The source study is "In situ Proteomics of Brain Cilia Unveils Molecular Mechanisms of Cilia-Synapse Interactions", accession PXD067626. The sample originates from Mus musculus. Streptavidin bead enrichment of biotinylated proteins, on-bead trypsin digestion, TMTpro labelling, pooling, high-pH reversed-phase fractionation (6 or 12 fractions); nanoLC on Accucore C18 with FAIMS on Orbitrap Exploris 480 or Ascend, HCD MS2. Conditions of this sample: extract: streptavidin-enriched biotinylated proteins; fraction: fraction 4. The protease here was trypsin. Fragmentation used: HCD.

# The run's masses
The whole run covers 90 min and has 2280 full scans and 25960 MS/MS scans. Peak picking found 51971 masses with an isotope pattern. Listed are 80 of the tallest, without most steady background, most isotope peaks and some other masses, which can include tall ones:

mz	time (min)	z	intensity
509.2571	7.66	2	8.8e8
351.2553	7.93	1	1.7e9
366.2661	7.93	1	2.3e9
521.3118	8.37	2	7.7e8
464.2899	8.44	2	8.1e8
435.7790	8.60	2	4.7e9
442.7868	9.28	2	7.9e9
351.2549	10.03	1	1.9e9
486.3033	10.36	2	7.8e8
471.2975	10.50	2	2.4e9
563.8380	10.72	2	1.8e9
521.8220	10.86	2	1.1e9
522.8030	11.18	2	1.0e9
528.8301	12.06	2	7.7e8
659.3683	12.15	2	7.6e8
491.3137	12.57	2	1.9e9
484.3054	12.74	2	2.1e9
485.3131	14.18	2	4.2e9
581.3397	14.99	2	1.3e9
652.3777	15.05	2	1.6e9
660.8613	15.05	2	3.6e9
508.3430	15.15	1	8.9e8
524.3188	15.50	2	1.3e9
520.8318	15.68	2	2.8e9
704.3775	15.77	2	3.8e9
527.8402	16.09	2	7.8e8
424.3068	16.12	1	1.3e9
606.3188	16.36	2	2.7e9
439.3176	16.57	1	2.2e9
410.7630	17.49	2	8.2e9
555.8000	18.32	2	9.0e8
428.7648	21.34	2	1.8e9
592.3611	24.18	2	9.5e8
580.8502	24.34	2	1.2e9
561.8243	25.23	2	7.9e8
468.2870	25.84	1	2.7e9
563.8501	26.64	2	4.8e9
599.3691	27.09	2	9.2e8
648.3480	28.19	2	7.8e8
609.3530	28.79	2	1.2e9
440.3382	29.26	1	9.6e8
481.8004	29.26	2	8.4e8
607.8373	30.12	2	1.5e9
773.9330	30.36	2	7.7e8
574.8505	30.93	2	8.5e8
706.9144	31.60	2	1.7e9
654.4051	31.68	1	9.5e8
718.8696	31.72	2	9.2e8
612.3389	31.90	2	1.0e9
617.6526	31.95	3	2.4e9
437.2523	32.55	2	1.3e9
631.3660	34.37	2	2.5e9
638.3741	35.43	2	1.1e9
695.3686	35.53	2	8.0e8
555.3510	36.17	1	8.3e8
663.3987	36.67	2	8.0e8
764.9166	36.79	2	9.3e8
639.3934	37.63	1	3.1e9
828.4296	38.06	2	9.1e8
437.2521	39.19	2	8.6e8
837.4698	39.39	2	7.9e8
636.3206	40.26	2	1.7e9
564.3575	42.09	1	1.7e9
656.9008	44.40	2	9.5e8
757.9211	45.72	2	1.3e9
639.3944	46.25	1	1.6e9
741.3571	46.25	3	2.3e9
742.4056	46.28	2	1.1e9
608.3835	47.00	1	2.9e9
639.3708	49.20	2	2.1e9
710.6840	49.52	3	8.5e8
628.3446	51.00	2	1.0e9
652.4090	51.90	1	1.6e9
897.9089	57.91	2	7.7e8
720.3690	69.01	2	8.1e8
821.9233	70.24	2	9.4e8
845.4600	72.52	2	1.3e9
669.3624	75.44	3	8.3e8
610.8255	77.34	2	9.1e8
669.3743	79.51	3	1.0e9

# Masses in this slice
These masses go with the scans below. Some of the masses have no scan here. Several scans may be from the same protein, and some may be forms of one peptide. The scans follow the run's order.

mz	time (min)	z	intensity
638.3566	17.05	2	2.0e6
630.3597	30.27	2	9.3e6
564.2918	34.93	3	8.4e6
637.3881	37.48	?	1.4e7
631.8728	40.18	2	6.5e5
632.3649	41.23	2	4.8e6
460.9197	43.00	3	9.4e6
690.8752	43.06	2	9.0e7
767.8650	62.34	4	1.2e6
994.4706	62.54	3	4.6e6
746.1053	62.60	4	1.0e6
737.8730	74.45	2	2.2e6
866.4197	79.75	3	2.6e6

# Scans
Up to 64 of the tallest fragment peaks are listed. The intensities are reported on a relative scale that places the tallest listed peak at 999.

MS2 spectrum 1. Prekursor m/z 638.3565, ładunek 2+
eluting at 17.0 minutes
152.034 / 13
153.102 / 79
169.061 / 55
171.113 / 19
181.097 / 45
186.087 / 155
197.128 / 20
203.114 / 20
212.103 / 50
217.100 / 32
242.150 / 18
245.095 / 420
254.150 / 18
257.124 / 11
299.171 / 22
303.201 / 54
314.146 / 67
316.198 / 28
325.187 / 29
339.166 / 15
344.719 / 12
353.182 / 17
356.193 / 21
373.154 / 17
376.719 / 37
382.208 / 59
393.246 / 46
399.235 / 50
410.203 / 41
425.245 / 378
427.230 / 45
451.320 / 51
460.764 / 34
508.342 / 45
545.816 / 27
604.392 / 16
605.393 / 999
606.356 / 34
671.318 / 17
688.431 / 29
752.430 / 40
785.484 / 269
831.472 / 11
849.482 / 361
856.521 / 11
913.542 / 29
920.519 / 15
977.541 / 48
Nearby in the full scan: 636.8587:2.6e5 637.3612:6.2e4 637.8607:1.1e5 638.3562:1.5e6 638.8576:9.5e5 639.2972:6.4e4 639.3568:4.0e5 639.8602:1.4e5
What each peak is:
- 451.320: y1
- 508.342: y2
- 605.393: y3
- 752.430: y4
- 849.482: y5
- 425.245: y5²⁺
- 920.519: y6
- 460.764: y6²⁺
- 977.541: y7
- 545.816: y8²⁺
- 186.087: b2
- 299.171: b3
- 356.193: b4
- 427.230: b5
- 671.318: b7
- 688.431: y4-CH4SO
- 785.484: y5-CH4SO
- 393.246: y5-CH4SO²⁺
- 856.521: y6-CH4SO
- 913.542: y7-CH4SO
- 169.061: b2-NH3
- 339.166: b4-NH3
- 410.203: b5-NH3
- 399.235: a5
- 606.356: p-CH4SO²⁺
- 171.113: int IG
- 217.100: int PM[Oxidation]-CO
- 242.150: int QI
- 245.095: int PM[Oxidation]
- 373.154: int GAPM[Oxidation]
Assignment: GQIGAPM[Oxidation]PGK[TMTpro]
ID confidence: 99%
Other candidates: none
Protein: Pyruvate carboxylase, mitochondrial (Pc, Q05920)

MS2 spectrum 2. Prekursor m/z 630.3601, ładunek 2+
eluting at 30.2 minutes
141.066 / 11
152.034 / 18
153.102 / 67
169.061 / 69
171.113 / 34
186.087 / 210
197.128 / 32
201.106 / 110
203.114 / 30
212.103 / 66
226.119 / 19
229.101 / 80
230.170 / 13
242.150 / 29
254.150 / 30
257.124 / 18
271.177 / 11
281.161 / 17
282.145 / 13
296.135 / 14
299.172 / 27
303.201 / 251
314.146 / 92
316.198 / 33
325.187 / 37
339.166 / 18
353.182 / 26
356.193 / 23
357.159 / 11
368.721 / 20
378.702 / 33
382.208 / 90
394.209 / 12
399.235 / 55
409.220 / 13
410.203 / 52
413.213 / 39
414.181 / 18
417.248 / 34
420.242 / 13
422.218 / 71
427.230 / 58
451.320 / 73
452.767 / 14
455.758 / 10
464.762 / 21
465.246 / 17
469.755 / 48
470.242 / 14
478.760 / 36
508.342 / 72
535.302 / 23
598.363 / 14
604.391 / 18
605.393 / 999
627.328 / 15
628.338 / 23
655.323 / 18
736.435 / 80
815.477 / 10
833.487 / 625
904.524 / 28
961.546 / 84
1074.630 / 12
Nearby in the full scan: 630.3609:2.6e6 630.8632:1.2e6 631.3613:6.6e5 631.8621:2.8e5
Compared with scan 1, this peptide measures about 15.99 Da lighter. The peaks in common include that scan's b2, b3, b4, b5, y1, y2 and y3. Shifted by that mass, divided by the ion's charge: scan 1's b7 to 655.323, y4 to 736.435, y5 to 833.487, y5²⁺ to 417.248, y6 to 904.524.
What each peak is:
- 451.320: y1
- 508.342: y2
- 605.393: y3
- 736.435: y4
- 833.487: y5
- 417.248: y5²⁺
- 904.524: y6
- 452.767: y6²⁺
- 961.546: y7
- 1074.630: y8
- 186.087: b2
- 299.172: b3
- 356.193: b4
- 427.230: b5
- 655.323: b7
- 169.061: b2-NH3
- 281.161: b3-H2O
- 282.145: b3-NH3
- 339.166: b4-NH3
- 409.220: b5-H2O
- 410.203: b5-NH3
- 271.177: a3
- 399.235: a5
- 627.328: a7
- 171.113: int IG
- 201.106: int PM-CO
- 226.119: int GAP
- 229.101: int PM
- 242.150: int QI
- 357.159: int GAPM
Assignment: GQIGAPMPGK[TMTpro]
ID confidence: 99%
Other candidates: none
Protein: Pyruvate carboxylase, mitochondrial (Pc, Q05920)

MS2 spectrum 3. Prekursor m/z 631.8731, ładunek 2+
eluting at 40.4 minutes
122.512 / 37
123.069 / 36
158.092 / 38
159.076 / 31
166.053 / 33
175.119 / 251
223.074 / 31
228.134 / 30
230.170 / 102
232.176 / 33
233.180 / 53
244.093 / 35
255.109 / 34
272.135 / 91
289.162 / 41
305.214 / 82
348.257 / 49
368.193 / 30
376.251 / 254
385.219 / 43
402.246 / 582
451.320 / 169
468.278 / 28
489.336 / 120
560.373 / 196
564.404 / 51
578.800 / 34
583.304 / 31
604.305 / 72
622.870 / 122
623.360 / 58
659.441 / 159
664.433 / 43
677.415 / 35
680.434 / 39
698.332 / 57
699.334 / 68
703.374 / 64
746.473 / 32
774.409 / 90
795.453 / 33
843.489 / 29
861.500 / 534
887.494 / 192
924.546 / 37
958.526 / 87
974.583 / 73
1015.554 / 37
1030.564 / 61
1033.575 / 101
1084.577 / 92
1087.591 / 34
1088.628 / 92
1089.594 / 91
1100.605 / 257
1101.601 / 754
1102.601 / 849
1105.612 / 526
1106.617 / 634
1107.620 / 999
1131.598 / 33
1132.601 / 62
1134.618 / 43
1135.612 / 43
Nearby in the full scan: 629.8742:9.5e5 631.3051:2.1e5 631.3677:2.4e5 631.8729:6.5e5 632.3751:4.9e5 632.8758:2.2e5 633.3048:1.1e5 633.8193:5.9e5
What each peak is:
- 175.119: y1
- 289.162: y2
- 402.246: y3
- 604.305: y5
- 703.374: y6
- 774.409: y7
- 887.494: y8
- 376.251: b1
- 489.336: b2
- 560.373: b3
- 659.441: b4
- 746.473: b5
- 861.500: b6
- 974.583: b7
- 1088.628: b8
- 158.092: y1-NH3
- 272.135: y2-NH3
- 385.219: y3-NH3
- 843.489: b6-H2O
- 348.257: a1
- 622.870: p-H2O²⁺
- 623.360: p-NH3²⁺
- 305.214: tag ion
Assignment: [TMTpro]-ALAVSDLNR
ID confidence: 99%
Other candidates: none
Protein: Pyruvate carboxylase, mitochondrial (Pc, Q05920)

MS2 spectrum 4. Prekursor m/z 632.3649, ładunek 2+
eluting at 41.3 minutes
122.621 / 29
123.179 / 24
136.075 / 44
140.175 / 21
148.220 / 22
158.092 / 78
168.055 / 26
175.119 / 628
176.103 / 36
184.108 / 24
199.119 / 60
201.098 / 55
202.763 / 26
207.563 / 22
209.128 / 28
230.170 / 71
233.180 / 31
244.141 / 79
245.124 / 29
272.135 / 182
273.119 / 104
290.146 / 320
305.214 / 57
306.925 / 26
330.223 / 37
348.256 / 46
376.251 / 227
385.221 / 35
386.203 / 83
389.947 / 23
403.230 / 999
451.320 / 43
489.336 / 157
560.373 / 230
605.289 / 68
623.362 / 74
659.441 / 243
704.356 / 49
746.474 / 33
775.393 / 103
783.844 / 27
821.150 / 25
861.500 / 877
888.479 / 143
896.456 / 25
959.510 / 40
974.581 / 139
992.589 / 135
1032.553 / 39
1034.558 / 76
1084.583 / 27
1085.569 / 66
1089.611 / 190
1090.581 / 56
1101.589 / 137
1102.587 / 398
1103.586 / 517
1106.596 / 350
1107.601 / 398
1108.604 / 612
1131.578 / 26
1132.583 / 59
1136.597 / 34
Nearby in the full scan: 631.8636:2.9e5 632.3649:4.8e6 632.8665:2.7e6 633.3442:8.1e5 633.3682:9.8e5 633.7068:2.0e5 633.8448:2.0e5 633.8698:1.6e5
Compared with scan 3, the neutral mass is about 0.98 Da heavier. Recurring here: that scan's b1, b2, b3, b4, b5, b6, b7 and y1. Shifted by that mass: that scan's b8 to 1089.611, y2 to 290.146, y3 to 403.230, y5 to 605.289, y6 to 704.356.
What each peak is:
- 175.119: y1
- 290.146: y2
- 403.230: y3
- 605.289: y5
- 704.356: y6
- 775.393: y7
- 888.479: y8
- 376.251: b1
- 489.336: b2
- 560.373: b3
- 659.441: b4
- 746.474: b5
- 861.500: b6
- 974.581: b7
- 1089.611: b8
- 158.092: y1-NH3
- 272.135: y2-H2O
- 273.119: y2-NH3
- 385.221: y3-H2O
- 386.203: y3-NH3
- 348.256: a1
- 623.362: p-H2O²⁺
- 305.214: tag ion
Assignment: [TMTpro]-ALAVSDLN[Deamidated]R
ID confidence: 99%
Other candidates: none
Protein: Pyruvate carboxylase, mitochondrial (Pc, Q05920)

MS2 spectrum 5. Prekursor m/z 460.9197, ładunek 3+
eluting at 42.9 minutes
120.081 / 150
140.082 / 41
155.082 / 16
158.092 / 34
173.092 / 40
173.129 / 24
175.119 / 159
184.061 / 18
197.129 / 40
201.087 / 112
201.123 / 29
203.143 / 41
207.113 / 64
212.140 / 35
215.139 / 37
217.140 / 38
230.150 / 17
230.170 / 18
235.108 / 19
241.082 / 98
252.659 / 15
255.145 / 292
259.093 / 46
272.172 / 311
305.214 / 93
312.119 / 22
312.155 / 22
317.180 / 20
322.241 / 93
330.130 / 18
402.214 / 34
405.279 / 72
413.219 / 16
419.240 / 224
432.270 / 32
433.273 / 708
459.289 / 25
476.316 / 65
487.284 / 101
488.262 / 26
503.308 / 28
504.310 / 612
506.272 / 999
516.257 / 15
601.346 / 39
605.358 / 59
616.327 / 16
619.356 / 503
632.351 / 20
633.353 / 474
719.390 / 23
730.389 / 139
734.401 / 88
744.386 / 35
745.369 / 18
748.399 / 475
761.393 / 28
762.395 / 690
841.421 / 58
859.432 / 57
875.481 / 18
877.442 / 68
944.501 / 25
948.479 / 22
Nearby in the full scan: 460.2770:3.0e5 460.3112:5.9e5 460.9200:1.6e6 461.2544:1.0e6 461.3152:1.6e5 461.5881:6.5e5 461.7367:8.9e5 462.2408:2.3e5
What each peak is:
- 175.119: y1
- 272.172: y2
- 419.240: y3
- 506.272: y4
- 619.356: y5
- 748.399: y6
- 877.442: y7
- 948.479: y8
- 433.273: b1
- 504.310: b2
- 633.353: b3
- 762.395: b4
- 875.481: b5
- 158.092: y1-NH3
- 255.145: y2-NH3
- 402.214: y3-NH3
- 488.262: y4-H2O
- 601.346: y5-H2O
- 730.389: y6-H2O
- 859.432: y7-H2O
- 487.284: b2-NH3
- 616.327: b3-NH3
- 744.386: b4-H2O
- 745.369: b4-NH3
- 944.501: b6-H2O
- 405.279: a1
- 476.316: a2
- 605.358: a3
- 734.401: a4
- 173.092: int AE-CO
- 173.129: int LS-CO
- 201.087: int AE
- 201.123: int LS
- 207.113: int SF-CO
- 235.108: int SF
- 241.082: int EE-H2O
- 259.093: int EE
- 312.119: int AEE-H2O
- 330.130: int AEE
- 120.081: imm F
- 305.214: tag ion
Assignment: [TMTpro]-QAEELSFPR
ID confidence: 99%
Other candidates: none
Protein: Pyruvate carboxylase, mitochondrial (Pc, Q05920)

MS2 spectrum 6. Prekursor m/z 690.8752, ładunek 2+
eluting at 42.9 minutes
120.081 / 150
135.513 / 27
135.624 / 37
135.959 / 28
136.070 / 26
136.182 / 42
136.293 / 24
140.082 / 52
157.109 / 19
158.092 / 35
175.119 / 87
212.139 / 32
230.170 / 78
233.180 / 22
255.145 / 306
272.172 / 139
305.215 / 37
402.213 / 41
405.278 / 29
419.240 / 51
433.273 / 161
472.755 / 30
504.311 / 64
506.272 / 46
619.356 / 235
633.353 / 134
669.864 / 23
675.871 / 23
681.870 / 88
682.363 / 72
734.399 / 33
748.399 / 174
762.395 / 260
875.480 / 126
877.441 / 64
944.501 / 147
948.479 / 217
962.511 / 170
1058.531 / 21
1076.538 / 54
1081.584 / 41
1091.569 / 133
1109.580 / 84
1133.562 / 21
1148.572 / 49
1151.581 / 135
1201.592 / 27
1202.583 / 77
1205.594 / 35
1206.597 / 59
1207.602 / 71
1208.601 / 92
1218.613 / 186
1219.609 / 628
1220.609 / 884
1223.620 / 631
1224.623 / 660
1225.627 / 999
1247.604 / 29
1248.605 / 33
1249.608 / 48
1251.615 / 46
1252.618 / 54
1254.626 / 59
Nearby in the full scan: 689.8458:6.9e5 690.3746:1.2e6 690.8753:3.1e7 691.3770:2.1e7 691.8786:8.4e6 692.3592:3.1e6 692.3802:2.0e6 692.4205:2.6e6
Same neutral mass as scan 5, at another charge and at about the same time. Shared peaks include scan 5's y1, y2, y3, y4, y5, y6, y7 and y8.
What each peak is:
- 175.119: y1
- 272.172: y2
- 419.240: y3
- 506.272: y4
- 619.356: y5
- 748.399: y6
- 877.441: y7
- 948.479: y8
- 433.273: b1
- 504.311: b2
- 633.353: b3
- 762.395: b4
- 875.480: b5
- 962.511: b6
- 1109.580: b7
- 157.109: y1-H2O
- 158.092: y1-NH3
- 255.145: y2-NH3
- 402.213: y3-NH3
- 944.501: b6-H2O
- 1091.569: b7-H2O
- 405.278: a1
- 734.399: a4
- 1081.584: a7
- 681.870: p-H2O²⁺
- 682.363: p-NH3²⁺
- 120.081: imm F
- 305.215: tag ion
Assignment: [TMTpro]-QAEELSFPR
ID confidence: 99%
Other candidates: none
Protein: Pyruvate carboxylase, mitochondrial (Pc, Q05920)

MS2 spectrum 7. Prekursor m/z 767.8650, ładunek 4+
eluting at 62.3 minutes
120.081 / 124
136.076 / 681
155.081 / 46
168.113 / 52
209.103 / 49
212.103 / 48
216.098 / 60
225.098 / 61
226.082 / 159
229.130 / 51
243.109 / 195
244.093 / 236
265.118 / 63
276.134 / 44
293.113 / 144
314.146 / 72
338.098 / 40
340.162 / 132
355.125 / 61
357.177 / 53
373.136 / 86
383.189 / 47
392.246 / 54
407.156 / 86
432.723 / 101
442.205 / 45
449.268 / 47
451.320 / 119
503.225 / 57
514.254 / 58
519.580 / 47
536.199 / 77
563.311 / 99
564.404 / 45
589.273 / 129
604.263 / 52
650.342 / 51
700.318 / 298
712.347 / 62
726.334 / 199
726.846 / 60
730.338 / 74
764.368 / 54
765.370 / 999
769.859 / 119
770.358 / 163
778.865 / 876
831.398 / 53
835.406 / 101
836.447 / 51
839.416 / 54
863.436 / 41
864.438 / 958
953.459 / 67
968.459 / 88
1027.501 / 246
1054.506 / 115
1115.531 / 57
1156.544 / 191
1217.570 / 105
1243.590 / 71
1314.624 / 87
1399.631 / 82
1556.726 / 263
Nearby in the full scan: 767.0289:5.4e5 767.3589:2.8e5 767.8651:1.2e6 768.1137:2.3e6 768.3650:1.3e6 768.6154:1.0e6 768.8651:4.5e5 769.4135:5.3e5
What each peak is:
- 243.109: y2
- 314.146: y3
- 442.205: y4
- 589.273: y5
- 726.334: y6
- 839.416: y7
- 953.459: y8
- 1054.506: y9
- 1217.570: y10
- 730.338: y13²⁺
- 1556.726: y14
- 778.865: y14²⁺
- 519.580: y14³⁺
- 835.406: y15²⁺
- 392.246: b1
- 449.268: b2
- 563.311: b3
- 650.342: b4
- 765.370: b5
- 864.438: b6
- 1027.501: b7
- 1156.544: b8
- 1399.631: b10
- 225.098: y2-H2O
- 769.859: y14-H2O²⁺
- 770.358: y14-NH3²⁺
- 836.447: a6
- 155.081: int PG
- 209.103: int AH
- 212.103: int PGG
- 216.098: int TN
- 226.082: int EN-H2O
- 244.093: int EN
- 265.118: int YT
- 276.134: int FQ
- 293.113: int YE
- 340.162: int PGGQ
- 355.125: int ENE-H2O
- 357.177: int NEI
- 373.136: int ENE
- 407.156: int YEN
- 503.225: int PGGQY
- 536.199: int YENE
- 120.081: imm F
- 136.076: imm Y
Assignment: [TMTpro]-SGNSDVYENEIPGGQYTNLHFQAHS
ID confidence: 99%
Other candidates: none
Protein: Pyruvate carboxylase, mitochondrial (Pc, Q05920)

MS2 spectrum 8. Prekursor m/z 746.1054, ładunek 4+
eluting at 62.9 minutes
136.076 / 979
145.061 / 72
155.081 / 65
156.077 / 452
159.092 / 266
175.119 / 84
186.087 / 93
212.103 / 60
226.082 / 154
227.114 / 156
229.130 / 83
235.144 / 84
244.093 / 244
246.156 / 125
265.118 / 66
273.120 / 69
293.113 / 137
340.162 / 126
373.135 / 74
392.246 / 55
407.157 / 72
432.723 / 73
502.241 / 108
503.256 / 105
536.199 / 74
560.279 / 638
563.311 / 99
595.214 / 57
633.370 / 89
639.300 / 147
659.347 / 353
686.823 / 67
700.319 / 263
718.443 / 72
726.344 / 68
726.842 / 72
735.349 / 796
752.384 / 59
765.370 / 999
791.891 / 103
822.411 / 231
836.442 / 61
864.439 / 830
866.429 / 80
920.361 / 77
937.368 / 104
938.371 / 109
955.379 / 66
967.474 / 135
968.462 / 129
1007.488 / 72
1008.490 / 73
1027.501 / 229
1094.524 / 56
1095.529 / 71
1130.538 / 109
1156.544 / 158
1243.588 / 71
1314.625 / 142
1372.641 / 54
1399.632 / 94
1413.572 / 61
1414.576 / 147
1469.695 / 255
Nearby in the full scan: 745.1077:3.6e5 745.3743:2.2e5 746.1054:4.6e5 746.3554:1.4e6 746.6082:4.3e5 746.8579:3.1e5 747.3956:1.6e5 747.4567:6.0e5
Against scan 7, the neutral mass is about 87.04 Da lighter. The peaks in common include scan 7's b1, b3, b5, b6, b7, b8 and b10. Shifted by that mass: that scan's y3 to 227.114 (y2 here), y5 to 502.241 (y4 here), y6 to 639.300 (y5 here), y7 to 752.384 (y6 here), y8 to 866.429 (y7 here).
What each peak is:
- 156.077: y1
- 227.114: y2
- 502.241: y4
- 639.300: y5
- 752.384: y6
- 866.429: y7
- 967.474: y8
- 1130.538: y9
- 1372.641: y12
- 686.823: y12²⁺
- 1469.695: y13
- 735.349: y13²⁺
- 791.891: y14²⁺
- 392.246: b1
- 563.311: b3
- 765.370: b5
- 864.439: b6
- 1027.501: b7
- 1156.544: b8
- 1399.632: b10
- 726.344: y13-H2O²⁺
- 726.842: y13-NH3²⁺
- 836.442: a6
- 155.081: int PG
- 186.087: int GQ
- 212.103: int PGG
- 226.082: int EN-H2O
- 244.093: int EN
- 265.118: int YT
- 293.113: int YE
- 340.162: int PGGQ
- 373.135: int ENE
- 407.157: int YEN
- 536.199: int YENE
- 136.076: imm Y
Assignment: [TMTpro]-SGNSDVYENEIPGGQYTNLHFQAH
ID confidence: 99%
Other candidates: none
Protein: Pyruvate carboxylase, mitochondrial (Pc, Q05920)

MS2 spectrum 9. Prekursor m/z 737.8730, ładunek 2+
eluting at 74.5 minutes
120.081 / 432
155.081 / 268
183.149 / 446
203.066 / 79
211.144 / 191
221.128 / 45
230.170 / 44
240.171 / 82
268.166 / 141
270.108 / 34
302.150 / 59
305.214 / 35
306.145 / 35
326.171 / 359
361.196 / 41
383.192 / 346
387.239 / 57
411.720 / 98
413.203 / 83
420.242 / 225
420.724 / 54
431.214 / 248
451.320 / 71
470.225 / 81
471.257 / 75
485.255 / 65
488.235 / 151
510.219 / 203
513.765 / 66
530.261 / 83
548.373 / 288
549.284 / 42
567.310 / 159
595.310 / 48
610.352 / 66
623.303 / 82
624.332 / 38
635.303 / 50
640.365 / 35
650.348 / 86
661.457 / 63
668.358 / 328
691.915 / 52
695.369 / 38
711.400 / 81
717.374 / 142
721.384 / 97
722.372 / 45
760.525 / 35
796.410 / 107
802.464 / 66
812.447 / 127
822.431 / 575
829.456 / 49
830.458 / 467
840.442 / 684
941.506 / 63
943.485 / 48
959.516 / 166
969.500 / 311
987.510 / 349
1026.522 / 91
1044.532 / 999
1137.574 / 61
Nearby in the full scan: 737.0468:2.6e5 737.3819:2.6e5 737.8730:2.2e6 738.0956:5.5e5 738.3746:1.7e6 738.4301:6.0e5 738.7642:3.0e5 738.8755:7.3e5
What each peak is:
- 431.214: y4
- 488.235: y5
- 635.303: y6
- 420.242: b1
- 567.310: b2
- 668.358: b3
- 840.442: b5
- 987.510: b6
- 1044.532: b7
- 203.066: y2-H2O
- 413.203: y4-H2O
- 470.225: y5-H2O
- 650.348: b3-H2O
- 721.384: b4-H2O
- 822.431: b5-H2O
- 969.500: b6-H2O
- 1026.522: b7-H2O
- 640.365: a3
- 812.447: a5
- 959.516: a6
- 155.081: int GP
- 183.149: int PL-CO
- 211.144: int PL
- 268.166: int GPL
- 302.150: int FGP
- 306.145: int TFG
- 326.171: int PLD
- 383.192: int GPLD
- 120.081: imm F
- 305.214: tag ion
Assignment: [TMTpro]-DFTATFGPLDS
ID confidence: 99%
Other candidates: none
Protein: Pyruvate carboxylase, mitochondrial (Pc, Q05920)

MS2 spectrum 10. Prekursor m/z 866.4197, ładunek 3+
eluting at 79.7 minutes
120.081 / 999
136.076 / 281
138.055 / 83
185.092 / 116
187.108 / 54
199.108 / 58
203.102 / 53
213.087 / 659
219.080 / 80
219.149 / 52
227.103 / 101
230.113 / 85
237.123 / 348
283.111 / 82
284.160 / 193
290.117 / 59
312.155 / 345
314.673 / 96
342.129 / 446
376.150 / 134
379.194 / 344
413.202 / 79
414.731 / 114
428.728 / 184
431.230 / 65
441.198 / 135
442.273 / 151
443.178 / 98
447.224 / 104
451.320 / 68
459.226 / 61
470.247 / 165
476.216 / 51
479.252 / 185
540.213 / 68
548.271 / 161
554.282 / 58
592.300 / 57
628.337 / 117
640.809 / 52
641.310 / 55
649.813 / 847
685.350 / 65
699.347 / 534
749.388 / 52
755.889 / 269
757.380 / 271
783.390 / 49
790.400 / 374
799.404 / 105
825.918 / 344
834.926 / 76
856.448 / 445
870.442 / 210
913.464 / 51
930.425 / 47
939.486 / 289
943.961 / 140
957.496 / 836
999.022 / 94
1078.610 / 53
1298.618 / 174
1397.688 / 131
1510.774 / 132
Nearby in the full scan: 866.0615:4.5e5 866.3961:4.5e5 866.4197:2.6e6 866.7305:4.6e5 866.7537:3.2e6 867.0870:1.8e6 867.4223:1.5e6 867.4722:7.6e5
What each peak is:
- 237.123: y2
- 548.271: y5
- 442.273: b1
- 628.337: b3
- 314.673: b3²⁺
- 757.380: b4
- 379.194: b4²⁺
- 856.448: b5
- 428.728: b5²⁺
- 957.496: b6
- 479.252: b6²⁺
- 592.300: b8²⁺
- 1298.618: b9
- 649.813: b9²⁺
- 1397.688: b10
- 699.347: b10²⁺
- 1510.774: b11
- 755.889: b11²⁺
- 799.404: b12²⁺
- 834.926: b13²⁺
- 870.442: b14²⁺
- 943.961: b15²⁺
- 939.486: b6-H2O
- 470.247: b6-H2O²⁺
- 640.809: b9-H2O²⁺
- 790.400: b12-H2O²⁺
- 825.918: b13-H2O²⁺
- 185.092: int PD-CO
- 199.108: int TP
- 213.087: int PD
- 219.080: int AM[Oxidation]
- 227.103: int PE
- 230.113: int SAA
- 290.117: int AAM[Oxidation]
- 312.155: int PDV
- 342.129: int PED
- 376.150: int YPD
- 441.198: int PEDV
- 443.178: int TPED
- 459.226: int PDVF
- 554.282: int PEDVL
- 641.310: int PEDVLS
- 120.081: imm F
- 136.076: imm Y
Assignment: [TMTpro]-HGEEVTPEDVLSAAM[Oxidation]YPDVFA
ID confidence: 99%
Other candidates: none
Protein: Pyruvate carboxylase, mitochondrial (Pc, Q05920)

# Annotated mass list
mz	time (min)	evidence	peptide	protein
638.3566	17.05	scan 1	GQIGAPM[Oxidation]PGK[TMTpro]	Pc
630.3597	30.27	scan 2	GQIGAPMPGK[TMTpro]	Pc
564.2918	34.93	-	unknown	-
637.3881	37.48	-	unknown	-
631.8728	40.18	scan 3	[TMTpro]-ALAVSDLNR	Pc
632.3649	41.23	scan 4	[TMTpro]-ALAVSDLN[Deamidated]R	Pc
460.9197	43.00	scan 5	[TMTpro]-QAEELSFPR	Pc
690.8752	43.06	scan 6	[TMTpro]-QAEELSFPR	Pc
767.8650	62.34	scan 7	[TMTpro]-SGNSDVYENEIPGGQYTNLHFQAHS	Pc
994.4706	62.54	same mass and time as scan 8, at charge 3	[TMTpro]-SGNSDVYENEIPGGQYTNLHFQAH	Pc
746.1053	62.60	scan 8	[TMTpro]-SGNSDVYENEIPGGQYTNLHFQAH	Pc
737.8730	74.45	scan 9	[TMTpro]-DFTATFGPLDS	Pc
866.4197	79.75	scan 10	[TMTpro]-HGEEVTPEDVLSAAM[Oxidation]YPDVFA	Pc

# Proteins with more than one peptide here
- Scans 1, 2, 3, 4, 5, 6, 7, 8, 9 and 10: 7 peptides of Pyruvate carboxylase, mitochondrial (Pc, Q05920). These scans cover residues 856-880, 934-942, 998-1018, 1022-1032, 1062-1070 and 1110-1119 of its 1178 residues.